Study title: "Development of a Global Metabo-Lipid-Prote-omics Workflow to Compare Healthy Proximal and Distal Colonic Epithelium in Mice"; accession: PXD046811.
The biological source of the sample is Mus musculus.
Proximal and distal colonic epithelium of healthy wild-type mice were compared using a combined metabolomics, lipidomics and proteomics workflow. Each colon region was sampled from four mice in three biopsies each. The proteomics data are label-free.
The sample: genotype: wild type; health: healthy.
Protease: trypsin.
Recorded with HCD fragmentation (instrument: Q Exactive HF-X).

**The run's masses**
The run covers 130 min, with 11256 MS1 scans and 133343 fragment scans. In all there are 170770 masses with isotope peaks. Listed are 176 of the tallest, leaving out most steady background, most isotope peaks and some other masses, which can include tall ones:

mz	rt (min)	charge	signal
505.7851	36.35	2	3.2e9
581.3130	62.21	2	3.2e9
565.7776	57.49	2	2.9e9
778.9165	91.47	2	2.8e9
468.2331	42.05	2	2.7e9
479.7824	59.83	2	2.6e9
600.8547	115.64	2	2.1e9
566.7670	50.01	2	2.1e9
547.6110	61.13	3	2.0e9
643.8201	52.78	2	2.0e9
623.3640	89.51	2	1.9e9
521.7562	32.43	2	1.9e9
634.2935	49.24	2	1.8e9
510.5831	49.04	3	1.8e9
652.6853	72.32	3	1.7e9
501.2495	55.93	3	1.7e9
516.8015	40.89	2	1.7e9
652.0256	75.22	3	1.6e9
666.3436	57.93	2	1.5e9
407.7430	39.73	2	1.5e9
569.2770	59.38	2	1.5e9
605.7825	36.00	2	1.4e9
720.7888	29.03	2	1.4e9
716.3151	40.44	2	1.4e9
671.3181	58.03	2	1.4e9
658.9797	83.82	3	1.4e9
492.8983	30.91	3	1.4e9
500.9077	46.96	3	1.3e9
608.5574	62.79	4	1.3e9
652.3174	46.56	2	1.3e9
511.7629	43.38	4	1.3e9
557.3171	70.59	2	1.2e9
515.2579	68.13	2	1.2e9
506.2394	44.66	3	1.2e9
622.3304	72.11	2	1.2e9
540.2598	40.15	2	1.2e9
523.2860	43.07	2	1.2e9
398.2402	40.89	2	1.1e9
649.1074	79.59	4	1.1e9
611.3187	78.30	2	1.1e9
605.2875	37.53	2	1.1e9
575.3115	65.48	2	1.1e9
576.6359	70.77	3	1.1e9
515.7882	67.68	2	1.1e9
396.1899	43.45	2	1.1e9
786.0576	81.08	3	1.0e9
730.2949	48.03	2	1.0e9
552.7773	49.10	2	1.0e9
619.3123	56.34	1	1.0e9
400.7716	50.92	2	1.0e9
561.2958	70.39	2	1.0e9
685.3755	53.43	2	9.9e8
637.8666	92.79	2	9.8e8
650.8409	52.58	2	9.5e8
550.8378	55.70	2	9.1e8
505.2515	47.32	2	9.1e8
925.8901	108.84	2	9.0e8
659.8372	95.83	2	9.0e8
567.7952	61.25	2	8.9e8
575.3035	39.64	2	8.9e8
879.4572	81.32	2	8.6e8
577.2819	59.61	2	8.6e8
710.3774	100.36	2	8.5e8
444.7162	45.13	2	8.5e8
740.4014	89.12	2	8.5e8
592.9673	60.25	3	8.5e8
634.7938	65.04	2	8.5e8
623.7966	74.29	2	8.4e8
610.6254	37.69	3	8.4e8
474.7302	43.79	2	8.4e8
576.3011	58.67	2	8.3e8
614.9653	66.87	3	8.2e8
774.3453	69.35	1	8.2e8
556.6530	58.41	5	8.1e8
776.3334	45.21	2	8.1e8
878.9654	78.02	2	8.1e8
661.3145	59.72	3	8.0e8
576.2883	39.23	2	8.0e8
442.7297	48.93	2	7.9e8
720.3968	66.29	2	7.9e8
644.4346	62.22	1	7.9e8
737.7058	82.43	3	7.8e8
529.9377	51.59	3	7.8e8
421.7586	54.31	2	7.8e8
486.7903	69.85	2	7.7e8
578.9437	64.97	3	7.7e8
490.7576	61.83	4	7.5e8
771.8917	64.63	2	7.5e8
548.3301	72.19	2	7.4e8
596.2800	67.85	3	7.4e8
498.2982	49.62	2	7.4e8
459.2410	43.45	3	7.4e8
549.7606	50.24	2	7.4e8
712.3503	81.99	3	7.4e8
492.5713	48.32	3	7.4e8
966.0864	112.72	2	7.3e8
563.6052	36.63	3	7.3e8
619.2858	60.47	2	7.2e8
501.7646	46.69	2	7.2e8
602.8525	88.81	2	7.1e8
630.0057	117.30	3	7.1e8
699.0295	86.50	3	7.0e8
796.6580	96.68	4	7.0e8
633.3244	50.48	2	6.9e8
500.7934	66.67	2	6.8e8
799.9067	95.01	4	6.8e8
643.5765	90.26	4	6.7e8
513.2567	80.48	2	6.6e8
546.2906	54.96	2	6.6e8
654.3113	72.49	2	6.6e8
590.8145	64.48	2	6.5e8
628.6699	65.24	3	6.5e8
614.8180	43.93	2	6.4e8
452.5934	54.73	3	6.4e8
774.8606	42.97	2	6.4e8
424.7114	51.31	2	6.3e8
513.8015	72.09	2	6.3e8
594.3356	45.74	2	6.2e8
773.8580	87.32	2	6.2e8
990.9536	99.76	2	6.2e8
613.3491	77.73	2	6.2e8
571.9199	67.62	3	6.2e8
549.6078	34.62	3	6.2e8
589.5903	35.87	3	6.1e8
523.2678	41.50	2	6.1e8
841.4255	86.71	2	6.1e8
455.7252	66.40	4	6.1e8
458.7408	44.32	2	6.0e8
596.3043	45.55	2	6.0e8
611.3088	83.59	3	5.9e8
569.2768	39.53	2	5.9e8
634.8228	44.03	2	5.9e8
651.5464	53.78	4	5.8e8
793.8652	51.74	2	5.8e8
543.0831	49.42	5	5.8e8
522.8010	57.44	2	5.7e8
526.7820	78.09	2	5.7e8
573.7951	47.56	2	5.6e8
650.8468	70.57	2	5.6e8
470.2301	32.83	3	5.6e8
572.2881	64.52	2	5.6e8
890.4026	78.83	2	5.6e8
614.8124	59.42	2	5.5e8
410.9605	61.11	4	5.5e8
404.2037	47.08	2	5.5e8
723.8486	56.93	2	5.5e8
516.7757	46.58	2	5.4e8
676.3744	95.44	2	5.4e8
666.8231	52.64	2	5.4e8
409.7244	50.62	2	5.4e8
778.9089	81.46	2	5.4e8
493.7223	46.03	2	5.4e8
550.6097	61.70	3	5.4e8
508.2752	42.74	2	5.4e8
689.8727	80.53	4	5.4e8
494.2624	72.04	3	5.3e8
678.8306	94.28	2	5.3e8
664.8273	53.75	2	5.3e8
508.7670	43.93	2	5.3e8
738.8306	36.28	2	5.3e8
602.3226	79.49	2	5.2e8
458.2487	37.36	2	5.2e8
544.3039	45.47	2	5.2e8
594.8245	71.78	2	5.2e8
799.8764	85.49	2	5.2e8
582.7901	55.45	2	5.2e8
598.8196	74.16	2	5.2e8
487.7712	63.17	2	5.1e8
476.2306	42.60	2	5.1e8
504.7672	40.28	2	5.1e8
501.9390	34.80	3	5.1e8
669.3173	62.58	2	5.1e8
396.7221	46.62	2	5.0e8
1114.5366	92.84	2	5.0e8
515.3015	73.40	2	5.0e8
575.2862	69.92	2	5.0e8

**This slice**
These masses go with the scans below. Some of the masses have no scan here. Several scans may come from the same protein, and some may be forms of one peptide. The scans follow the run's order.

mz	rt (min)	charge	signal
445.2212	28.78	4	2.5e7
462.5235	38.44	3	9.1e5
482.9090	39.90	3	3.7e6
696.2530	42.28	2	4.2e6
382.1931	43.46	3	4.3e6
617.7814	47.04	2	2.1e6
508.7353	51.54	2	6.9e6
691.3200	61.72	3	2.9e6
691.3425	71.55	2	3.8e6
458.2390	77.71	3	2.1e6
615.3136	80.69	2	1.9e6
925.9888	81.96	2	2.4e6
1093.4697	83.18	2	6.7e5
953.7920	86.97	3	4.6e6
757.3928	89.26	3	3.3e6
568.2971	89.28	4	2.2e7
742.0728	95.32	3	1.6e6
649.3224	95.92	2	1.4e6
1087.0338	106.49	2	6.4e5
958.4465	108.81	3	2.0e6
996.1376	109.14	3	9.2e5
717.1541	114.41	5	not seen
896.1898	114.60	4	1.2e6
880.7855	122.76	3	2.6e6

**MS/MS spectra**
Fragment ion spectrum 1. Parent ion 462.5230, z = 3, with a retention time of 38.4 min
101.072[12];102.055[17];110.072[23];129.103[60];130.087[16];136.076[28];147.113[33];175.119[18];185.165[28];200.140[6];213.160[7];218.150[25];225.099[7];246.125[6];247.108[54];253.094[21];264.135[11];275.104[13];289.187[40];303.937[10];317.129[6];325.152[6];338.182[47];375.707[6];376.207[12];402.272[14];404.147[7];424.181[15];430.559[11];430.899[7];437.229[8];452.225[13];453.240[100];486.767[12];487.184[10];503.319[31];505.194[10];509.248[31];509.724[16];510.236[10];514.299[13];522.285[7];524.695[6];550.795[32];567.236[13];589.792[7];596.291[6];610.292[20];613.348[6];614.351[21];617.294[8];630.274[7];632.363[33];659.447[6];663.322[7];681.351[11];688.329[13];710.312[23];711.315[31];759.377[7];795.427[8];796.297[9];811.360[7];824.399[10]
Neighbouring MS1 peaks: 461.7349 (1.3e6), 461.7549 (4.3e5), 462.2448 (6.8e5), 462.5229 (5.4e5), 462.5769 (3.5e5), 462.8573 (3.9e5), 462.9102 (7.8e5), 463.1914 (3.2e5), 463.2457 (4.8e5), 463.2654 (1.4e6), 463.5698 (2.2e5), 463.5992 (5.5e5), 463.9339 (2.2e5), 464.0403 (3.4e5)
Suggested sequence: DHDYRDMDYR
Estimated probability: 0.90
Also possible: none found
Source protein: RNA-binding protein 10 (Rbm10, Q99KG3)
Peak labels: {"imm. H": 110.07, "imm. Y": 136.08, "y_1": 175.12, "a_2": 225.10, "b_2": 253.09, "y_2": 338.18, "y_9+++": 424.18, "y_7++": 509.72, "b_8++": 524.70, "y_8++": 567.24}

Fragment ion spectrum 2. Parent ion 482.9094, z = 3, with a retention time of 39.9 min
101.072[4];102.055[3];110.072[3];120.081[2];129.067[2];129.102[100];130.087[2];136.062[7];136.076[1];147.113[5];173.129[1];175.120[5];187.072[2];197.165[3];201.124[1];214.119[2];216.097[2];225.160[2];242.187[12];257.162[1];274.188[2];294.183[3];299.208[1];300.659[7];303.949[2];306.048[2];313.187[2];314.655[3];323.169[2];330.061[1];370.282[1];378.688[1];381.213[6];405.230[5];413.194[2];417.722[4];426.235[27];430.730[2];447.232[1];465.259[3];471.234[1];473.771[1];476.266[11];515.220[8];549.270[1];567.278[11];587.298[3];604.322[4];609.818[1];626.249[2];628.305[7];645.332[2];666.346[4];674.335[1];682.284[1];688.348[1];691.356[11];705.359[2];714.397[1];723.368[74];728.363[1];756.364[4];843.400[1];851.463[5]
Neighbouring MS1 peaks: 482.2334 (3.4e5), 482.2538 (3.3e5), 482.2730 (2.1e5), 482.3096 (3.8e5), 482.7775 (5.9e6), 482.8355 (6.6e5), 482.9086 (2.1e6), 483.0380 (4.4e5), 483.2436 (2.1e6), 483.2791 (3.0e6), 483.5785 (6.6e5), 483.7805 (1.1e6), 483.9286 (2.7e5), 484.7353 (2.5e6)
Suggested sequence: GERGDLQSQAMVR
Estimated probability: 0.99
Also possible: none found
Source protein: Collagen alpha-1(XIV) chain (Col14a1, Q80X19)
Peak labels: {"imm. Q": 101.07, "imm. E": 102.06, "y_1": 175.12, "b_2": 187.07, "y_2-NH3": 257.16, "y_2": 274.19, "b_6++": 314.66, "b_7++": 378.69, "y_3": 405.23, "b_8-H2O++": 413.19, "y_4": 476.27, "b_5": 515.22, "y_5-NH3": 587.30, "y_5": 604.32, "b_6": 628.31, "y_6-NH3": 674.34, "y_6": 691.36, "b_7": 756.36, "b_8": 843.40}

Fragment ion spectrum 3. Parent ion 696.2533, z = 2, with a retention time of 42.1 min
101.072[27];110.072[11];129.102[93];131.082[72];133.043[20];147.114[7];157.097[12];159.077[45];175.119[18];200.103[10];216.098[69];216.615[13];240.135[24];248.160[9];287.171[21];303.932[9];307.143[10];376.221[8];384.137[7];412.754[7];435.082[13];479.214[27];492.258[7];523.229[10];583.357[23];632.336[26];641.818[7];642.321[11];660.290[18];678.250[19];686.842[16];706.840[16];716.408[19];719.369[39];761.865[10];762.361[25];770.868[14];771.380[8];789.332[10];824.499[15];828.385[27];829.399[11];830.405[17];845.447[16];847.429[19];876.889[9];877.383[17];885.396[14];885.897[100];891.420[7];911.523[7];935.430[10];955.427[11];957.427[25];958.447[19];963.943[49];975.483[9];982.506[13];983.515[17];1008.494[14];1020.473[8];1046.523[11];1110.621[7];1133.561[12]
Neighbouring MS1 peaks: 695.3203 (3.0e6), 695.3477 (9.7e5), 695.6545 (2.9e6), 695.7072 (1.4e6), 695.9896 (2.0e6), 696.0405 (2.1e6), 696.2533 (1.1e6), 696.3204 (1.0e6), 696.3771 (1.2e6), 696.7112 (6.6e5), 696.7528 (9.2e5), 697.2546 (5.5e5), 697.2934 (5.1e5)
Suggested sequence: C(+39.99)MC(+57.02)PAEHTSC(+57.02)R
Estimated probability: 0.40
Also possible: none found
Source protein: Fibulin-5 (Fbln5, Q9WVH9), if the peptide is right
Peak labels: {"imm. H": 110.07, "imm. C(cam)": 133.04, "y_1": 175.12, "b_3": 435.08, "y_8++": 479.21, "y_4": 523.23, "y_5": 660.29, "y_6": 789.33, "y_8": 957.43}

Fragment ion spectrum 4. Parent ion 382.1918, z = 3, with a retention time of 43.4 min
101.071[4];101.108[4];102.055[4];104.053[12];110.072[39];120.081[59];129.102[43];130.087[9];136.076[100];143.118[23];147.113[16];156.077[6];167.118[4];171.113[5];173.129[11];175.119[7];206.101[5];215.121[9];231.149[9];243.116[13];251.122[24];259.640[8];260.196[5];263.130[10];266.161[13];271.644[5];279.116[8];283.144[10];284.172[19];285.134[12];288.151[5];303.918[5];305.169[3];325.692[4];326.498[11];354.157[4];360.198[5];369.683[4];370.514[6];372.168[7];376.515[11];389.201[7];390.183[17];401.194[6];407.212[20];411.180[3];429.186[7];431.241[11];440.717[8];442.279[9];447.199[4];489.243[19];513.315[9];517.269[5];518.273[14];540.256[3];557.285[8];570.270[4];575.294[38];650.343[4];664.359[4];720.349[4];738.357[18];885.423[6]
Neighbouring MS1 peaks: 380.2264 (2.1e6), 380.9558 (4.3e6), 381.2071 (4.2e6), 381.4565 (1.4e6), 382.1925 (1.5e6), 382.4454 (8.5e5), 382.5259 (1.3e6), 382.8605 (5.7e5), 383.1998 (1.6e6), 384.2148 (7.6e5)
Suggested sequence: KMFYGSFHK
Estimated probability: 0.99
Also possible: none found
Source protein: Collagen alpha-1(XIV) chain (Col14a1, Q80X19)
Peak labels: {"a_1": 101.11, "imm. M": 104.05, "imm. H": 110.07, "imm. F": 120.08, "y_1-H2O": 129.10, "y_1-NH3": 130.09, "imm. Y": 136.08, "y_1": 147.11, "b_2-NH3": 243.12, "internal MF-CO": 251.12, "y_4++": 259.64, "y_2-H2O": 266.16, "internal MF": 279.12, "y_2": 284.17, "internal FH": 285.13, "y_5++": 288.15, "internal SFH-H2O": 354.16, "y_6++": 369.68, "internal SFH": 372.17, "parent-NH3+++": 376.52, "b_3-H2O": 389.20, "b_3-NH3": 390.18, "b_3": 407.21, "internal GSFH": 429.19, "y_3": 431.24, "y_4": 518.27, "y_5-H2O": 557.29, "b_4": 570.27, "y_5": 575.29, "y_6-H2O": 720.35, "y_6": 738.36, "y_7": 885.42}

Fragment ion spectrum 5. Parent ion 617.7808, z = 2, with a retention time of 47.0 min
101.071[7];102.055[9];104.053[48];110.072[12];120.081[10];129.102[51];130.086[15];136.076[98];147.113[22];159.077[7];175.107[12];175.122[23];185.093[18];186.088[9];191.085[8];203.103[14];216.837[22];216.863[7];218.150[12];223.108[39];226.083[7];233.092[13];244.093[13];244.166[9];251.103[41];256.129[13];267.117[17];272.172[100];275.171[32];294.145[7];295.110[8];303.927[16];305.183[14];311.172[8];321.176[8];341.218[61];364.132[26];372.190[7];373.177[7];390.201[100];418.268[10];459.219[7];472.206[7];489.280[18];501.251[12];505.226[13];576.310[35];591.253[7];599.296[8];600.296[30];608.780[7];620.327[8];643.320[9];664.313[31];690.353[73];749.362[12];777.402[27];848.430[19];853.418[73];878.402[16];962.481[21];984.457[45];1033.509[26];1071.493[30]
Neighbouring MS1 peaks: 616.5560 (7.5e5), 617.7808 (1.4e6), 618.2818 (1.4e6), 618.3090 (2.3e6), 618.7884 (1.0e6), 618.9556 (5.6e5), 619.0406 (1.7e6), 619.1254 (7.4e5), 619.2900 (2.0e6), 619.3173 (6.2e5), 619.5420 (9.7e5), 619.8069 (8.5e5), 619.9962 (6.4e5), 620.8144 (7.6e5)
Suggested sequence: YSMYNSVSQR
Estimated probability: 0.99
Also possible: none found
Source protein: Cap-specific mRNA (nucleoside-2'-O-)-methyltransferase 1 (Cmtr1, Q9DBC3)
Peak labels: {"imm. Q": 101.07, "imm. M": 104.05, "imm. Y": 136.08, "y_1": 175.12, "a_2": 223.11, "b_2-H2O": 233.09, "b_2": 251.10, "b_3-H2O": 364.13, "y_4": 489.28, "y_5": 576.31, "parent-H2O++": 608.78, "y_6": 690.35, "y_7": 853.42, "y_8": 984.46, "y_9": 1071.49}
Likely co-fragmented peptide: TTANAIYC(+57.02)PPK/2 at m/z 618.31, with y_1 147.11, b_2 203.10, y_2 244.17, y_3 341.22, b_5 459.22, y_4 501.25, y_5 664.31, y_6 777.40, y_7 848.43, y_8 962.48

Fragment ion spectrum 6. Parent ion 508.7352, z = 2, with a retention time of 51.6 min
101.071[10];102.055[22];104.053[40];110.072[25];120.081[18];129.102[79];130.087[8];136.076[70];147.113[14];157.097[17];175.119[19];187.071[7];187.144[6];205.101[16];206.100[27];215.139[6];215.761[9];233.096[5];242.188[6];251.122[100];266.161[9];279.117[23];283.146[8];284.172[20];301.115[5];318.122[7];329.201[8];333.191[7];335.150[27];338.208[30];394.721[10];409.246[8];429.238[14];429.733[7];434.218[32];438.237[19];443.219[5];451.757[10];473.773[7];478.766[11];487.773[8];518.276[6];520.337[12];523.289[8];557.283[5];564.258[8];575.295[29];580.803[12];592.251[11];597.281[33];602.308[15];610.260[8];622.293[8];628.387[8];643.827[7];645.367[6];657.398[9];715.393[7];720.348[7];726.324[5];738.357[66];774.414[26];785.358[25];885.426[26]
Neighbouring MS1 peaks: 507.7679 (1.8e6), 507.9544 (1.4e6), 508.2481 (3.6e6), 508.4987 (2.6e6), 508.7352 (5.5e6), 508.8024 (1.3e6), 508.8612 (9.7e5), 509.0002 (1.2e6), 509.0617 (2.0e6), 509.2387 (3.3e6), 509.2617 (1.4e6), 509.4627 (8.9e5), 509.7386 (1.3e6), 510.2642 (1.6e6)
Compared with scan 4, this peptide measures about 128.10 Da lighter. Recurring here: scan 4's y_1, y_2, y_4, y_5, y_6 and y_7. Moved by the same mass: scan 4's b_3 to 279.12 (b_2 here).
Suggested sequence: MFYGSFHK
Estimated probability: 0.99
Also possible: none found
Source protein: Collagen alpha-1(XIV) chain (Col14a1, Q80X19)
Peak labels: {"imm. M": 104.05, "imm. H": 110.07, "imm. F": 120.08, "y_1-H2O": 129.10, "y_1-NH3": 130.09, "imm. Y": 136.08, "y_1": 147.11, "a_2": 251.12, "y_2-H2O": 266.16, "b_2": 279.12, "y_2": 284.17, "y_7++": 443.22, "y_4": 518.28, "y_5-H2O": 557.28, "y_5": 575.30, "y_6-H2O": 720.35, "y_6": 738.36, "y_7": 885.43}

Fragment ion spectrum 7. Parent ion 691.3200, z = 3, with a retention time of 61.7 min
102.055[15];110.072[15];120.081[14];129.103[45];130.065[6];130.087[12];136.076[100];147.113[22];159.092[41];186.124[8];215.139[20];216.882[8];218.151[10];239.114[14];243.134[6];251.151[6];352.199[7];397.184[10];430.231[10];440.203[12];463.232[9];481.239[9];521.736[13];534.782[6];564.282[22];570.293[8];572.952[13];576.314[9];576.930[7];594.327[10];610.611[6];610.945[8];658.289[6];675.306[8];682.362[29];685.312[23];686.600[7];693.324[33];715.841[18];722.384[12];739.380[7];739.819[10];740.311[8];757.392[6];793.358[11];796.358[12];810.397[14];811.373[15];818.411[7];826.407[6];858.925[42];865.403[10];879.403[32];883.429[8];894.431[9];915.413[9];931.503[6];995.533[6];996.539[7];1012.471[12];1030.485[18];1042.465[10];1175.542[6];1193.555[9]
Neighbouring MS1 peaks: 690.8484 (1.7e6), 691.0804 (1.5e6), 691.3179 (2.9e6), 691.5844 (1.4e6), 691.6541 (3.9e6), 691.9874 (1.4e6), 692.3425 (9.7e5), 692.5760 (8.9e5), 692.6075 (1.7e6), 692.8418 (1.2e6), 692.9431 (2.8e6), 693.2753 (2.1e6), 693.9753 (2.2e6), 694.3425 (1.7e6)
Suggested sequence: ELTHIYSGEYWEC(+57.02)KEK
Estimated probability: 0.99
Also possible: none found
Source protein: Oxysterol-binding protein 1 (Osbp, Q3B7Z2)
Peak labels: {"a_1": 102.06, "imm. H": 110.07, "y_1-H2O": 129.10, "y_1-NH3": 130.09, "imm. Y": 136.08, "y_1": 147.11, "imm. W": 159.09, "a_2": 215.14, "internal TH": 239.11, "b_2": 243.13, "internal HI": 251.15, "internal LTH": 352.20, "y_6++": 440.20, "b_4-H2O": 463.23, "b_4": 481.24, "y_7++": 521.74, "y_4": 564.28, "b_5-H2O": 576.31, "y_13+++": 576.93, "b_5": 594.33, "y_14+++": 610.61, "y_14+++ 13C": 610.95, "y_10++": 658.29, "y_5-H2O": 675.31, "parent-H2O+++": 685.31, "y_5": 693.32, "b_6-H2O": 739.38, "y_11++": 739.82, "b_6": 757.39, "y_12++": 796.36, "b_7-H2O": 826.41, "y_6": 879.40, "b_8-H2O": 883.43, "y_14++": 915.41, "b_9-H2O": 1012.47, "b_9": 1030.49, "y_7": 1042.47, "b_10-H2O": 1175.54, "b_10": 1193.56}

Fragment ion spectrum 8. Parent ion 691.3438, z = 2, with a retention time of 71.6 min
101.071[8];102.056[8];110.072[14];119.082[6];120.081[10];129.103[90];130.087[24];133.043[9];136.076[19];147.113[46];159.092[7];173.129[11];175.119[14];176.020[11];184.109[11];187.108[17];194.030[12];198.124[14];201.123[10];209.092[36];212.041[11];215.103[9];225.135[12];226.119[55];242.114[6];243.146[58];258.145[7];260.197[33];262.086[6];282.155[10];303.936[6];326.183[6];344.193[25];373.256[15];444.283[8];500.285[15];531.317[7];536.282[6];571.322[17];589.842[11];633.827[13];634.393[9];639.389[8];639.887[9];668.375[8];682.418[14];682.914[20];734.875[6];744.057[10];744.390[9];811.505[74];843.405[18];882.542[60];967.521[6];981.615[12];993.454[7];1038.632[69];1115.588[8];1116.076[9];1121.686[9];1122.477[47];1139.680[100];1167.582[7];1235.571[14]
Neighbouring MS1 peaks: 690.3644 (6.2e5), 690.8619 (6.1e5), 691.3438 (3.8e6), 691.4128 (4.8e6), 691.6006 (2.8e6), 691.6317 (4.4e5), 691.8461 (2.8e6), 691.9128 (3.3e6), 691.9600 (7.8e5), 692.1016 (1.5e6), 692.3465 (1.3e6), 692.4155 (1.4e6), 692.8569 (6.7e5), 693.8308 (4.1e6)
Suggested sequence: DVADRWYSEIK
Estimated probability: 0.99
Also possible: none found
Source protein: Golgi-associated plant pathogenesis-related protein 1 (Glipr2, Q9CYL5)
Peak labels: {"imm. E": 102.06, "y_1-H2O": 129.10, "y_1-NH3": 130.09, "imm. Y": 136.08, "y_1": 147.11, "imm. W": 159.09, "a_2": 187.11, "b_2": 215.10, "a_3": 258.15, "y_2": 260.20, "y_10++": 633.83, "b_9": 1122.48, "y_9": 1167.58, "b_10": 1235.57}
Likely co-fragmented peptide: NKTGVAPIIDVVR/2 at m/z 691.41, with y_1 175.12, b_2 243.15, b_3 344.19, y_3 373.26, b_5 500.29, b_6 571.32, b_7 668.38, y_7 811.51, y_8 882.54, y_9 981.62, y_10 1038.63, y_11 1139.68

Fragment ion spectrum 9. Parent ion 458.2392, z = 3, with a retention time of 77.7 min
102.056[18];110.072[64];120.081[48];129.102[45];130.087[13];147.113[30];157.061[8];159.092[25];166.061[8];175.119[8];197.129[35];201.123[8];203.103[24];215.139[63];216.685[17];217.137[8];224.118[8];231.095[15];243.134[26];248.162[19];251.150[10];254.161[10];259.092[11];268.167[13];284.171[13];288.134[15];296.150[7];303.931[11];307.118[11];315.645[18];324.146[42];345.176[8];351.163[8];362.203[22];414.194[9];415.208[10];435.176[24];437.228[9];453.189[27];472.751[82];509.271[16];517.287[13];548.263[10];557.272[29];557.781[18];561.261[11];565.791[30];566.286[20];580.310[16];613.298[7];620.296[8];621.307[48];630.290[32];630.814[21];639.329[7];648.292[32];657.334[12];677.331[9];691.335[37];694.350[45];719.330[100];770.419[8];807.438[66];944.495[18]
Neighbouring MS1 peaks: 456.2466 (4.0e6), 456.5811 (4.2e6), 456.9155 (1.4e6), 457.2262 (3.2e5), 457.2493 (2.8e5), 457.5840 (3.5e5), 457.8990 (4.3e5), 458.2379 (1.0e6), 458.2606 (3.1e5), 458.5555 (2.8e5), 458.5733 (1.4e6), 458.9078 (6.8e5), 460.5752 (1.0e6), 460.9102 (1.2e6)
Suggested sequence: IEWHLNAFNTK
Estimated probability: 0.99
Also possible: none found
Source protein: Collagen alpha-1(XIV) chain (Col14a1, Q80X19)
Peak labels: {"imm. E": 102.06, "imm. H": 110.07, "imm. F": 120.08, "y_1-H2O": 129.10, "y_1-NH3": 130.09, "y_1": 147.11, "imm. W": 159.09, "a_2": 215.14, "b_2": 243.13, "y_2": 248.16, "internal HL": 251.15, "internal WH-CO": 296.15, "internal WH": 324.15, "y_3-NH3": 345.18, "y_3": 362.20, "internal EWH-H2O": 435.18, "internal WHL": 437.23, "internal EWH": 453.19, "y_8++": 472.75, "y_4": 509.27, "b_4-H2O": 548.26, "y_9-NH3++": 557.27, "y_9++": 565.79, "y_5": 580.31, "y_10-H2O++": 621.31, "y_6-NH3": 677.33, "y_6": 694.35, "y_7": 807.44, "y_8": 944.50}

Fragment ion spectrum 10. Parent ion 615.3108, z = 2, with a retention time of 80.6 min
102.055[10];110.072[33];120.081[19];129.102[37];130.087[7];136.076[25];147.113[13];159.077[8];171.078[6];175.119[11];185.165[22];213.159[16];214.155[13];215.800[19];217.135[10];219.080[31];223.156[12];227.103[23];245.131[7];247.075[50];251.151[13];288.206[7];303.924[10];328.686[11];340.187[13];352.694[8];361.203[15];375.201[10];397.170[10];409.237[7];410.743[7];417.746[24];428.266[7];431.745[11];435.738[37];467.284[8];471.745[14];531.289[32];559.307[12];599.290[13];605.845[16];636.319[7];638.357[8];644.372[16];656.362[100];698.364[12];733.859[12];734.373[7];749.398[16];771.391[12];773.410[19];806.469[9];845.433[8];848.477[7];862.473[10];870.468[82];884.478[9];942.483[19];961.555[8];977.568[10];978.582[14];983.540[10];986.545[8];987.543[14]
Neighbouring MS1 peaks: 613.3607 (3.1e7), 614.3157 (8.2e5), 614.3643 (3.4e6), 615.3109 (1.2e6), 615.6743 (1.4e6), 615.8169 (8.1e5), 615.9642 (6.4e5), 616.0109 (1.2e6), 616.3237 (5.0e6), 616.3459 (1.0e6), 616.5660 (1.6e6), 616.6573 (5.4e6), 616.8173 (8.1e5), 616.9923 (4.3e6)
Suggested sequence: DMLPELPSATR
Estimated probability: 0.90
Also possible: none found
Source protein: Glutamyl-tRNA(Gln) amidotransferase subunit B, mitochondrial (Gatb, Q99JT1)
Peak labels: {"imm. E": 102.06, "y_1": 175.12, "a_2": 219.08, "b_2": 247.08, "internal LPE": 340.19, "y_8++": 435.74, "y_5": 531.29, "y_6": 644.37, "y_7": 773.41, "y_8": 870.47}

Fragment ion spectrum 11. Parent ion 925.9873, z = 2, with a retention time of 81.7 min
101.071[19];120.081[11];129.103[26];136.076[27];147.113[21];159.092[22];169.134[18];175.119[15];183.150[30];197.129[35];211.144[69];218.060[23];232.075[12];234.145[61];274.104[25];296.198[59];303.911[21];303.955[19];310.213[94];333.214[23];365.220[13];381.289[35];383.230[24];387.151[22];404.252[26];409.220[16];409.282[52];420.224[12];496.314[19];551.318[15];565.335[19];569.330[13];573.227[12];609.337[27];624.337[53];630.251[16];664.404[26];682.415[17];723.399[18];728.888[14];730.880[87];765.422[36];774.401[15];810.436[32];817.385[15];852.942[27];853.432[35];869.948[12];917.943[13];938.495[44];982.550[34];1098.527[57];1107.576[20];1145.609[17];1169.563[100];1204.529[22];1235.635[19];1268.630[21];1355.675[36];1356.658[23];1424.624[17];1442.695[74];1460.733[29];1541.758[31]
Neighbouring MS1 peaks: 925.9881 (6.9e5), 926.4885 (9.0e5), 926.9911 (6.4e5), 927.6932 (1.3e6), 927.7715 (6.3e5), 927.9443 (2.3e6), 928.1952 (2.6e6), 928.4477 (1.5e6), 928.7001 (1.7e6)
Suggested sequence: LPVVSSVAC(+57.02)GASVGYAVSK
Estimated probability: 0.99
Also possible: none found
Source protein: Regulator of chromosome condensation (Rcc1, Q8VE37)
Peak labels: {"y_1-H2O": 129.10, "imm. Y": 136.08, "y_1": 147.11, "internal PV-CO": 169.13, "a_2": 183.15, "internal PV": 197.13, "b_2": 211.14, "internal C(+57.02)G": 218.06, "internal AC(+57.02)": 232.08, "y_2": 234.15, "internal PVV": 296.20, "b_3": 310.21, "y_3": 333.21, "a_4": 381.29, "internal PVVS": 383.23, "y_4": 404.25, "b_4": 409.28, "b_5": 496.31, "b_6-H2O": 565.34, "internal PVVSSV": 569.33, "y_6": 624.34, "b_7-H2O": 664.40, "b_7": 682.42, "y_7": 723.40, "y_8": 810.44, "y_10": 938.50, "y_11": 1098.53, "y_12": 1169.56, "y_13": 1268.63, "y_14": 1355.68, "y_15": 1442.70, "y_16": 1541.76}

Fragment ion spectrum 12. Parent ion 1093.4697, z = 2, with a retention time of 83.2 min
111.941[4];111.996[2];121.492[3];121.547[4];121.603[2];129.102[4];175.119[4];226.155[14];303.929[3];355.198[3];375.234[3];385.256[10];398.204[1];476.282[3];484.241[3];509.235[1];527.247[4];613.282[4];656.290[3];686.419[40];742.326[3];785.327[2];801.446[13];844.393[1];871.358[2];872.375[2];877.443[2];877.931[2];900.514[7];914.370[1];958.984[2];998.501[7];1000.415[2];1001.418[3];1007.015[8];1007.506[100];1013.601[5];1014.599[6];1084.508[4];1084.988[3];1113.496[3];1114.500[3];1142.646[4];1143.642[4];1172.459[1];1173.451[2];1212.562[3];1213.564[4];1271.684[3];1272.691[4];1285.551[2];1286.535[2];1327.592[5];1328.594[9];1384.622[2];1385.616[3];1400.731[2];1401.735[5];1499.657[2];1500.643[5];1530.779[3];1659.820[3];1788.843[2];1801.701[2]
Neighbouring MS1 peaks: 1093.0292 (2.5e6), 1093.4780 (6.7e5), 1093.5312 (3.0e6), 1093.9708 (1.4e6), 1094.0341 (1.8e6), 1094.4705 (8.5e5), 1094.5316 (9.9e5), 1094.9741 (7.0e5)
Suggested sequence: none found

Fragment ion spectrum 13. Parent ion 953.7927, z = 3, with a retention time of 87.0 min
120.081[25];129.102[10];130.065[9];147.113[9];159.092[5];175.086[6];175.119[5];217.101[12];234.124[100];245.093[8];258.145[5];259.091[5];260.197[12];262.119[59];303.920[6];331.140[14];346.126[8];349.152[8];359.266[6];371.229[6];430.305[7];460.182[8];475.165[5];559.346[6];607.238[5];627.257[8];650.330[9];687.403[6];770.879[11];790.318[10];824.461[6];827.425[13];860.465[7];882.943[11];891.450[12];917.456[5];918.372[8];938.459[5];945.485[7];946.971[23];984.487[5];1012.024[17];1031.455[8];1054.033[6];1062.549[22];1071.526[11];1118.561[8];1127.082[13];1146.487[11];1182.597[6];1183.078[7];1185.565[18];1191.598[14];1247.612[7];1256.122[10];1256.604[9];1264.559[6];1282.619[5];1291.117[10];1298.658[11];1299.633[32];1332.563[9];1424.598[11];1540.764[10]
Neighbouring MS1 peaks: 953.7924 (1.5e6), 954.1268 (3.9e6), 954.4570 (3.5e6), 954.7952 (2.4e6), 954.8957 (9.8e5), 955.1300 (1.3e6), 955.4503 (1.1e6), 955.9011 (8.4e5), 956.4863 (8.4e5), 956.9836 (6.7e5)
Suggested sequence: NFSEEETLQQLNQLNSC(+57.02)HQEAVLK
Estimated probability: 0.99
Also possible: none found
Source protein: COMM domain-containing protein 8 (Commd8, Q9CZG3)
Peak labels: {"imm. F": 120.08, "y_1-H2O": 129.10, "y_1": 147.11, "a_2": 234.12, "b_2-NH3": 245.09, "internal EE": 259.09, "y_2": 260.20, "b_2": 262.12, "b_3-H2O": 331.14, "internal SEE": 346.13, "b_3": 349.15, "y_3": 359.27, "y_4": 430.31, "b_4-H2O": 460.18, "internal SEEE": 475.17, "y_5": 559.35, "b_5": 607.24, "y_6": 687.40, "y_13++": 770.88, "y_7": 824.46, "y_14++": 827.43, "y_15-NH3++": 882.94, "y_15++": 891.45, "y_16-NH3++": 946.97, "y_8": 984.49, "y_17++": 1012.02, "y_18-NH3++": 1054.03, "y_18++": 1062.55, "y_9": 1071.53, "y_19-NH3++": 1118.56, "y_19++": 1127.08, "y_20-H2O++": 1182.60, "y_20-NH3++": 1183.08, "y_10": 1185.57, "y_20++": 1191.60, "y_21-NH3++": 1247.61, "y_21++": 1256.12, "y_22-NH3++": 1291.12, "y_11": 1298.66, "y_22++": 1299.63, "y_13": 1540.76}
Likely co-fragmented peptide: SLGLIC(+57.02)DEC(+57.02)PIGYTGPR/2 at m/z 954.46, with y_1 175.12, b_3 258.15, b_4 371.23, y_6 650.33, y_8 860.47, y_11 1264.56, y_12 1424.60

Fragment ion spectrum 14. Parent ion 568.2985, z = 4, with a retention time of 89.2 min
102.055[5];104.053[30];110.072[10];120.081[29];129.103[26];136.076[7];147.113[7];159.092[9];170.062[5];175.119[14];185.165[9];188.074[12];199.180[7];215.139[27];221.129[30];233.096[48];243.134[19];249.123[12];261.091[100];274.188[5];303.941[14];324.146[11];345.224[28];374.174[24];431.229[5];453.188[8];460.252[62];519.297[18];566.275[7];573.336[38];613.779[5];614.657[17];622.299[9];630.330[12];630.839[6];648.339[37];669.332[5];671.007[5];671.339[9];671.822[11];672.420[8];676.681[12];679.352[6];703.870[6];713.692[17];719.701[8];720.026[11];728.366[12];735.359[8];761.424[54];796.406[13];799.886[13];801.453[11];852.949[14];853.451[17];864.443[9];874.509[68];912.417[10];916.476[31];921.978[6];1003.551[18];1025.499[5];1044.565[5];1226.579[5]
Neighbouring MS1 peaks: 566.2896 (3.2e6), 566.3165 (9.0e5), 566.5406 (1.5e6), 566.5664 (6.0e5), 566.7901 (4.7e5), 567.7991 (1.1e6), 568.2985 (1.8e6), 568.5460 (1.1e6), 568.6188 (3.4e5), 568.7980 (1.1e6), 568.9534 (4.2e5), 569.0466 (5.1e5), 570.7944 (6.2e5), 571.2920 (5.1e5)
Suggested sequence: IEWHLNAFNTKDEVIDAVR
Estimated probability: 0.90
Also possible: none found
Source protein: Collagen alpha-1(XIV) chain (Col14a1, Q80X19)
Peak labels: {"imm. E": 102.06, "imm. H": 110.07, "imm. F": 120.08, "imm. W": 159.09, "y_1": 175.12, "a_2": 215.14, "b_2": 243.13, "y_2": 274.19, "y_3": 345.22, "internal EWH": 453.19, "y_4": 460.25, "b_4": 566.28, "y_5": 573.34, "y_16+++": 614.66, "y_11++": 630.33, "b_11-NH3++": 669.33, "y_17+++": 676.68, "b_5": 679.35, "y_12++": 703.87, "y_18+++": 719.70, "b_12++": 735.36, "y_14++": 796.41, "b_13++": 799.89, "y_7": 801.45, "y_15++": 852.95, "y_15++ 13C": 853.45, "b_7": 864.44, "y_8": 916.48, "y_9": 1044.57, "b_10": 1226.58}
Likely co-fragmented peptide: MEILEMQLK/2 at m/z 567.80, with y_1 147.11, b_2 261.09, b_3 374.17, y_4 519.30, y_5 648.34, y_6 761.42, y_7 874.51, y_8 1003.55

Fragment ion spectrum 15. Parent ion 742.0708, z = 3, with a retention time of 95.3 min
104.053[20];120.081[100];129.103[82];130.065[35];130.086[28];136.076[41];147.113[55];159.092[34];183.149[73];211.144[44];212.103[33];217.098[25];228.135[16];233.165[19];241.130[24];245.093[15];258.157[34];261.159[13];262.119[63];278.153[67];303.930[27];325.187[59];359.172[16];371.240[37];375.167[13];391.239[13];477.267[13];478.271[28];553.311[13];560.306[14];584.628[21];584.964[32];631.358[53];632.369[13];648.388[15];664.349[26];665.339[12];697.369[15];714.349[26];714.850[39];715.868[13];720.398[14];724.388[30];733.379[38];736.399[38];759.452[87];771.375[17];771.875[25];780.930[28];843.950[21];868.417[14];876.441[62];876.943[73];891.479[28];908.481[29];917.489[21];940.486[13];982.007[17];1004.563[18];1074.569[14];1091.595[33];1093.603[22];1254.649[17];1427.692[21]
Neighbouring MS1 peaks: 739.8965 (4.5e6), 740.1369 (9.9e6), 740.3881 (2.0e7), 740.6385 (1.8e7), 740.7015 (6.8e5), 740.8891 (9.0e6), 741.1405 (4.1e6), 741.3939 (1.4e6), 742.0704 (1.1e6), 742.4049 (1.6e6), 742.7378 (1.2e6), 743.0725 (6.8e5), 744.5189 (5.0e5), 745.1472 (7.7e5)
Suggested sequence: TRIPYKPNYSLNLWSIMK
Estimated probability: 0.99
Also possible: none found
Source protein: Oxysterol-binding protein 1 (Osbp, Q3B7Z2)
Peak labels: {"imm. M": 104.05, "y_1-H2O": 129.10, "y_1-NH3": 130.09, "imm. Y": 136.08, "y_1": 147.11, "imm. W": 159.09, "internal IP-CO": 183.15, "internal IP": 211.14, "internal PN": 212.10, "internal LN": 228.14, "b_2-NH3": 241.13, "b_2": 258.16, "y_2": 278.15, "b_3": 371.24, "internal PNY": 375.17, "y_3": 391.24, "b_8-NH3++": 477.27, "y_4": 478.27, "b_5": 631.36, "y_5": 664.35, "b_12++": 724.39, "y_12++": 733.38, "parent-NH3+++": 736.40, "b_6": 759.45, "b_13++": 780.93, "y_7": 891.48, "b_15-H2O++": 908.48, "b_15++": 917.49, "y_8": 1004.56, "y_9-NH3": 1074.57, "y_9": 1091.60, "y_10": 1254.65}

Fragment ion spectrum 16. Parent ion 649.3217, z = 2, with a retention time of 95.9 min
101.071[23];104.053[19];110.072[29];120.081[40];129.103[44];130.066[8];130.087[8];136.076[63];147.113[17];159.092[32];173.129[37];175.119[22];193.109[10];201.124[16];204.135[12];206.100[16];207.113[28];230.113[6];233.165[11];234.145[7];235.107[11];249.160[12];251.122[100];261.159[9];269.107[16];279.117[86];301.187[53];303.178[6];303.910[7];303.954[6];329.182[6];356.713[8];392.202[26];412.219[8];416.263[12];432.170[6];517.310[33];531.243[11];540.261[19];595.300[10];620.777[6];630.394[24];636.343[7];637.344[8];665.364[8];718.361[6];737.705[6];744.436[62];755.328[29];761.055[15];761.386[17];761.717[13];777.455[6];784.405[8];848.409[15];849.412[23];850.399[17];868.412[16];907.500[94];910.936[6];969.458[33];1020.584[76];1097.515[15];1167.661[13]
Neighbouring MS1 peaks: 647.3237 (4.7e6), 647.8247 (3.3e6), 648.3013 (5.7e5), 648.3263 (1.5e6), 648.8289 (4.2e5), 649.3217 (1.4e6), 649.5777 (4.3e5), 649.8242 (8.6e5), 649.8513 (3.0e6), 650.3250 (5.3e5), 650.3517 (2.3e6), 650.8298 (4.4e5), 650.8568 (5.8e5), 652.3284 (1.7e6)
Suggested sequence: SLQTIC(+57.02)SWFR
Estimated probability: 0.99
Also possible: none found
Source protein: Ufm1-specific protease 2 (Ufsp2, Q99K23)
Peak labels: {"imm. Q": 101.07, "imm. F": 120.08, "imm. W": 159.09, "a_2": 173.13, "y_1": 175.12, "b_2": 201.12, "a_3": 301.19, "b_3": 329.18, "b_4-H2O": 412.22, "y_8-H2O++": 540.26, "y_4": 595.30, "y_5": 755.33, "y_6-H2O": 850.40, "y_6": 868.41, "y_7": 969.46, "y_8": 1097.52}
Likely co-fragmented peptide: MFLYNLTLQR/2 at m/z 649.85, with b_2 279.12, y_2 303.18, b_3 392.20, y_3 416.26, y_4 517.31, y_5 630.39, y_6 744.44, y_7 907.50, y_8 1020.58

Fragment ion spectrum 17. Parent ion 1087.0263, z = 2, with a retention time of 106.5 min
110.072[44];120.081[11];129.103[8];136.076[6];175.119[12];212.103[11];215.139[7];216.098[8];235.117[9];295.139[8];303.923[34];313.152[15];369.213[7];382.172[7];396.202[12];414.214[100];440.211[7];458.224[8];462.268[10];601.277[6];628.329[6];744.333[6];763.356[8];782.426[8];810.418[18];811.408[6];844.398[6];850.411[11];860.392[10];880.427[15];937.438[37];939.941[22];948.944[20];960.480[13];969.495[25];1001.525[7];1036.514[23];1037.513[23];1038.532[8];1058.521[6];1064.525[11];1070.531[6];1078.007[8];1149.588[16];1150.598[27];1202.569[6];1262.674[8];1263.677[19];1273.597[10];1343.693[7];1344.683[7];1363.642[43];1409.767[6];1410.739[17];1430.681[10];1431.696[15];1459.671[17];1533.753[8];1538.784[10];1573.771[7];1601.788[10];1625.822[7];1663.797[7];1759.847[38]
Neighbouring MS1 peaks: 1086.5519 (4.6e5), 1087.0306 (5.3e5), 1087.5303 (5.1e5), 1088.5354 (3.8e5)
Suggested sequence: YLHPEGLPSDYTMSFLFR
Estimated probability: 0.90
Also possible: none found
Source protein: Collagen alpha-1(XIV) chain (Col14a1, Q80X19)
Peak labels: {"imm. H": 110.07, "imm. F": 120.08, "imm. Y": 136.08, "y_1": 175.12, "b_3-H2O": 396.20, "b_3": 414.21, "a_7": 782.43, "b_7": 810.42, "y_15++": 880.43, "y_16-H2O++": 939.94, "y_16++": 948.94, "y_8": 1064.53, "parent-H2O++": 1078.01, "y_11": 1363.64, "y_13": 1533.75, "y_15": 1759.85}
Likely co-fragmented peptide: FSPNTSQFLLVSSWDTSVR/2 at m/z 1086.05, with y_4 462.27, y_7 850.41, y_8 937.44, y_9 1036.51, y_10 1149.59, y_11 1262.67

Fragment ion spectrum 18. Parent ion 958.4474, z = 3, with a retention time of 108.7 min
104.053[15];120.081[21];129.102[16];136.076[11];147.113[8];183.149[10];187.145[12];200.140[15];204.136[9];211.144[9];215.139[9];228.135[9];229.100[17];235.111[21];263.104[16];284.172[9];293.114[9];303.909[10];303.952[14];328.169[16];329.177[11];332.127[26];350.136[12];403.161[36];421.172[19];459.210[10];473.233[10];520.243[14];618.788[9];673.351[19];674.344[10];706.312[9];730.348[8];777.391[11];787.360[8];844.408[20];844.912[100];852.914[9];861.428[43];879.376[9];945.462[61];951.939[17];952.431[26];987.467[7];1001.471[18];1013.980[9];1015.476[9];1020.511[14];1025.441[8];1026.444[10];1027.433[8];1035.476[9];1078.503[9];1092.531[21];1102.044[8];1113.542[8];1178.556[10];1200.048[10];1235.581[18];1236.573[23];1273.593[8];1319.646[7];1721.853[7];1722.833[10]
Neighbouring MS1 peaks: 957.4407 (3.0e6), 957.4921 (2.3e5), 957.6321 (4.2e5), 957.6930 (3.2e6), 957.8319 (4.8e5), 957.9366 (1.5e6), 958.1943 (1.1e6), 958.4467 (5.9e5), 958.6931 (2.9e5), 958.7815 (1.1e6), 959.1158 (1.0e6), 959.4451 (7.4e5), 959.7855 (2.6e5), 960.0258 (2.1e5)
Suggested sequence: DFSAVEGVSMEPGTFNLFPC(+57.02)YQIHK
Estimated probability: 0.90
Also possible: none found
Source protein: Collagen alpha-1(XIV) chain (Col14a1, Q80X19)
Peak labels: {"imm. M": 104.05, "imm. F": 120.08, "y_1-H2O": 129.10, "imm. Y": 136.08, "y_1": 147.11, "internal NL-CO": 200.14, "internal NL": 228.14, "a_2": 235.11, "b_2": 263.10, "y_2": 284.17, "b_3-H2O": 332.13, "b_3": 350.14, "b_4-H2O": 403.16, "b_4": 421.17, "y_7++": 473.23, "b_5": 520.24, "b_7": 706.31, "b_8-H2O": 787.36, "y_14-NH3++": 852.91, "y_14++": 861.43, "y_7": 945.46, "y_8": 1092.53, "y_10": 1319.65, "y_14": 1721.85}

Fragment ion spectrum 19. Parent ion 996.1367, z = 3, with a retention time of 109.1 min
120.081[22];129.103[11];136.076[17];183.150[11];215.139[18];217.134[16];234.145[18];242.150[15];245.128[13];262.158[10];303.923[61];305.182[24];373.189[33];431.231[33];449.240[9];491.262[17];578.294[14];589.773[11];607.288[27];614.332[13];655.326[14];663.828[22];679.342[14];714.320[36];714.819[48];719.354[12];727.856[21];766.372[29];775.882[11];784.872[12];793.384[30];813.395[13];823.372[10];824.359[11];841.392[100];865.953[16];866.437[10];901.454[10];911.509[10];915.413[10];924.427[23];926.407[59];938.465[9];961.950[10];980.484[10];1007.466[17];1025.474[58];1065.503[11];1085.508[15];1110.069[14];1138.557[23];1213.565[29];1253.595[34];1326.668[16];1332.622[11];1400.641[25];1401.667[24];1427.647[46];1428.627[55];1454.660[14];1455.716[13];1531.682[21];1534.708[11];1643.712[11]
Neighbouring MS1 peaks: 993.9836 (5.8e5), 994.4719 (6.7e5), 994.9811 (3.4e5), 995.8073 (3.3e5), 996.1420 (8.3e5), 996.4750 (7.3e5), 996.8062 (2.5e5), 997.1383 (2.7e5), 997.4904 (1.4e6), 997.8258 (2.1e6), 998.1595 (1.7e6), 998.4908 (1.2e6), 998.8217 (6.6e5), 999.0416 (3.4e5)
Suggested sequence: SRGPNGNSAPFQLQMFDIVC(+57.02)STSWASK isolated at M+1
Estimated probability: 0.99
Also possible: none found
Source protein: Collagen alpha-1(XIV) chain (Col14a1, Q80X19)
Peak labels: {"imm. F": 120.08, "y_1-H2O": 129.10, "internal PF-CO": 217.13, "y_2": 234.15, "internal QL": 242.15, "internal PF": 245.13, "y_3": 305.18, "internal PFQ": 373.19, "y_4": 491.26, "y_5": 578.29, "b_12++": 607.29, "internal PFQLQ": 614.33, "b_13-NH3++": 655.33, "b_13++": 663.83, "y_6": 679.34, "b_14-NH3++": 719.35, "b_14++": 727.86, "y_7": 766.37, "b_15-NH3++": 784.87, "b_15++": 793.38, "a_9": 813.40, "b_9-H2O": 823.37, "b_9-NH3": 824.36, "b_9": 841.39, "b_17-H2O++": 915.41, "b_17++": 924.43, "y_8": 926.41, "y_9-H2O": 1007.47, "y_9": 1025.47, "b_11": 1085.51, "y_10": 1138.56, "b_12": 1213.57, "y_11": 1253.60, "b_13": 1326.67, "b_24-NH3++": 1332.62, "y_12": 1400.64, "y_13": 1531.68}

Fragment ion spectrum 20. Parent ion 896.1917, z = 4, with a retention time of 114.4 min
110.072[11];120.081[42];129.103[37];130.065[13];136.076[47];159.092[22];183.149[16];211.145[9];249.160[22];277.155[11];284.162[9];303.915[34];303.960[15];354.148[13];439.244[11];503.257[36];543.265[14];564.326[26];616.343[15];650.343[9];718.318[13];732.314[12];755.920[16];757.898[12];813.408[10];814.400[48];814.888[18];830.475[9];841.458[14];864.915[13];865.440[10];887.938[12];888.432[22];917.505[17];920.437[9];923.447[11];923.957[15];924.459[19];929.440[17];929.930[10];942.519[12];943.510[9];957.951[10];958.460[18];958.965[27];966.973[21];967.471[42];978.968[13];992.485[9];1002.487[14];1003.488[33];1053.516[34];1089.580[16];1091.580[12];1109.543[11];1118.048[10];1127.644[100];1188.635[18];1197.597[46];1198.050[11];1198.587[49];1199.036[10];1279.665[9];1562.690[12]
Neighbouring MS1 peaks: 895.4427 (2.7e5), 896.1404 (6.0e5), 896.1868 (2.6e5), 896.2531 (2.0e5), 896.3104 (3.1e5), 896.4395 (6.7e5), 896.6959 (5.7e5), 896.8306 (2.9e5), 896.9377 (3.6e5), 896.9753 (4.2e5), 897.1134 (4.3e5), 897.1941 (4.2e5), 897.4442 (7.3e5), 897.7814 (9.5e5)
Suggested sequence: KIEDELITFVC(+57.02)ETASATC(+57.02)PMVHKDGVDLAGFK
Estimated probability: 0.90
Also possible: none found
Source protein: Collagen alpha-1(XIV) chain (Col14a1, Q80X19)
Peak labels: {"imm. H": 110.07, "imm. F": 120.08, "y_1-H2O": 129.10, "y_2-NH3": 277.16, "y_6": 650.34, "b_7": 841.46, "y_16++": 887.94, "y_17++": 923.45, "y_17++ 13C": 923.96, "y_17++ 13C2": 924.46, "b_8": 942.52, "y_18-H2O++": 957.95, "y_18-NH3++": 958.46, "y_18-NH3++ 13C": 958.97, "y_18++": 966.97, "y_18++ 13C": 967.47, "y_19++": 1002.49, "b_9": 1089.58, "b_10": 1188.64}

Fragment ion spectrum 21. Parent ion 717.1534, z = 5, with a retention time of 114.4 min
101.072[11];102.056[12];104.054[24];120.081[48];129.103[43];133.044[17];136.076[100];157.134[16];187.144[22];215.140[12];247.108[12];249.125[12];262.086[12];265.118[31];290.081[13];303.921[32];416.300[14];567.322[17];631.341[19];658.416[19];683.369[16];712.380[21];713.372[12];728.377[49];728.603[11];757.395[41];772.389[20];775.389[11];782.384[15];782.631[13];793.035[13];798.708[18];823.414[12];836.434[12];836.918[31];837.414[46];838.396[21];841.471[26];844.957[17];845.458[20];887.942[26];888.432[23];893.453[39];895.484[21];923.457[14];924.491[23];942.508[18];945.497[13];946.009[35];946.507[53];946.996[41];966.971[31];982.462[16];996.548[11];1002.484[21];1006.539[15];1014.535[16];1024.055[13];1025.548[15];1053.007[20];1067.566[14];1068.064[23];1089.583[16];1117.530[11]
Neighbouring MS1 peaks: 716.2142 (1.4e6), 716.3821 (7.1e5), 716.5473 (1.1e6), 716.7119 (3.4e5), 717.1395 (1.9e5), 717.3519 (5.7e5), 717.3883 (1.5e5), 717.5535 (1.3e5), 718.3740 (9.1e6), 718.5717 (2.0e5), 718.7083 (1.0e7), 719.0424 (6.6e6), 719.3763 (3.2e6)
Same neutral mass as scan 20, in a different charge state and at about the same time. Shared peaks include that scan's b_7, b_8, b_9, y_16++, y_17++, y_18++ and y_19++.
Suggested sequence: KIEDELITFVC(+57.02)ETASATC(+57.02)PMVHKDGVDLAGFK
Estimated probability: 0.90
Also possible: none found
Source protein: Collagen alpha-1(XIV) chain (Col14a1, Q80X19)
Peak labels: {"imm. E": 102.06, "imm. M": 104.05, "imm. F": 120.08, "y_1-H2O": 129.10, "imm. C(cam)": 133.04, "b_6": 728.38, "y_14++": 757.40, "y_22+++": 798.71, "y_15++": 837.41, "b_7": 841.47, "y_16++": 887.94, "y_17++": 923.46, "b_8-H2O": 924.49, "b_8": 942.51, "y_18++": 966.97, "y_19++": 1002.48, "y_20++": 1053.01, "b_9": 1089.58, "y_21++": 1117.53}

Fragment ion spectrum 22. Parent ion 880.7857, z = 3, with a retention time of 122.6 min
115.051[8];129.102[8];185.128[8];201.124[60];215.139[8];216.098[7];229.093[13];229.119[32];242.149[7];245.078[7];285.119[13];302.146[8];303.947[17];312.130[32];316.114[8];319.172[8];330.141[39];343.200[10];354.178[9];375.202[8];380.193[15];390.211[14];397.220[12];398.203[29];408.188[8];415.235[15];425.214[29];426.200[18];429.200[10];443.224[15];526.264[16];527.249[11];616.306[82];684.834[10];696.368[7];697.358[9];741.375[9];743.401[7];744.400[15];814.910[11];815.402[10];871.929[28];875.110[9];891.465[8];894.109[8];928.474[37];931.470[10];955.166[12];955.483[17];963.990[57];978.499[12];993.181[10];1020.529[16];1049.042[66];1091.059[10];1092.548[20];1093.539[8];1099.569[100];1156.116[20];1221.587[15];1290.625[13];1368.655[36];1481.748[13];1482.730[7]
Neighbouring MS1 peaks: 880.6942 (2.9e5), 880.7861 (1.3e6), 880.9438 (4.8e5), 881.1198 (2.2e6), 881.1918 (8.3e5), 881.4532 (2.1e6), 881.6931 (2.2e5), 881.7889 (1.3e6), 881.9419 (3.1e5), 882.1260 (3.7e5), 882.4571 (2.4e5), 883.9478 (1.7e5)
Suggested sequence: GGNTLTGLALNFIFENSFKPEAGSR
Estimated probability: 0.99
Also possible: none found
Source protein: Collagen alpha-1(XIV) chain (Col14a1, Q80X19)
Peak labels: {"b_2": 115.05, "internal LA": 185.13, "internal TL": 215.14, "internal NT": 216.10, "b_3": 229.09, "internal GLA": 242.15, "y_3-NH3": 302.15, "b_4-H2O": 312.13, "y_3": 319.17, "b_4": 330.14, "internal TGLA": 343.20, "internal LNF": 375.20, "y_4": 390.21, "b_5-H2O": 425.21, "b_5-NH3": 426.20, "b_5": 443.22, "b_6-H2O": 526.26, "b_6-NH3": 527.25, "y_6": 616.31, "y_12++": 684.83, "b_8-H2O": 696.37, "b_8-NH3": 697.36, "y_13++": 741.38, "y_7": 744.40, "y_14++": 814.91, "y_15++": 871.93, "parent-NH3+++": 875.11, "y_8": 891.47, "y_16++": 928.47, "y_17-NH3++": 955.48, "y_17++": 963.99, "y_9": 978.50, "y_18++": 1020.53, "y_19++": 1049.04, "y_20-NH3++": 1091.06, "y_10": 1092.55, "y_20++": 1099.57, "y_21++": 1156.12, "y_11": 1221.59, "y_12": 1368.66, "y_13": 1481.75}

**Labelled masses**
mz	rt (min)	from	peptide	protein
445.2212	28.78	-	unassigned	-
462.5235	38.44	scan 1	DHDYRDMDYR	Rbm10
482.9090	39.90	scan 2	GERGDLQSQAMVR	Col14a1
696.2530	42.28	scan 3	C(+39.99)MC(+57.02)PAEHTSC(+57.02)R (only a guess)	Fbln5, if the peptide is right
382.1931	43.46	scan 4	KMFYGSFHK	Col14a1
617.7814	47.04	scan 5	YSMYNSVSQR	Cmtr1
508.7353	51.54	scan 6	MFYGSFHK	Col14a1
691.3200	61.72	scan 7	ELTHIYSGEYWEC(+57.02)KEK	Osbp
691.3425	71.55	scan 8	DVADRWYSEIK	Glipr2
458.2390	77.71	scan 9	IEWHLNAFNTK	Col14a1
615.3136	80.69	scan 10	DMLPELPSATR	Gatb
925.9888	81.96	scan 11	LPVVSSVAC(+57.02)GASVGYAVSK	Rcc1
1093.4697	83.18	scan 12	unassigned	-
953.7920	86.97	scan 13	NFSEEETLQQLNQLNSC(+57.02)HQEAVLK	Commd8
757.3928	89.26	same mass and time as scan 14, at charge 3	IEWHLNAFNTKDEVIDAVR	Col14a1
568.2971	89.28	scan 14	IEWHLNAFNTKDEVIDAVR	Col14a1
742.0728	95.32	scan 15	TRIPYKPNYSLNLWSIMK	Osbp
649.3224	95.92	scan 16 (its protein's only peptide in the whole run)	SLQTIC(+57.02)SWFR	Ufsp2 (rests on one peptide)
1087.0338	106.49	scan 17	YLHPEGLPSDYTMSFLFR	Col14a1
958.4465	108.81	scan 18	DFSAVEGVSMEPGTFNLFPC(+57.02)YQIHK	Col14a1
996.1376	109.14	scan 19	SRGPNGNSAPFQLQMFDIVC(+57.02)STSWASK isolated at M+1	Col14a1
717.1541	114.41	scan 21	KIEDELITFVC(+57.02)ETASATC(+57.02)PMVHKDGVDLAGFK	Col14a1
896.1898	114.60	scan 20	KIEDELITFVC(+57.02)ETASATC(+57.02)PMVHKDGVDLAGFK	Col14a1
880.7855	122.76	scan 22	GGNTLTGLALNFIFENSFKPEAGSR	Col14a1

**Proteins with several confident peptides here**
- Scans 2, 4, 6, 9, 14, 17, 18, 19, 20, 21 and 22: 10 peptides of Collagen alpha-1(XIV) chain (Col14a1, Q80X19). These scans cover residues 209-227, 233-257, 1201-1232, 1243-1267, 1277-1294, 1352-1360, 1404-1430 and 1606-1618 of its 1797 residues.
- Scans 7 and 15: 2 peptides of Oxysterol-binding protein 1 (Osbp, Q3B7Z2). These scans cover residues 405-422 and 780-795 of its 805 residues.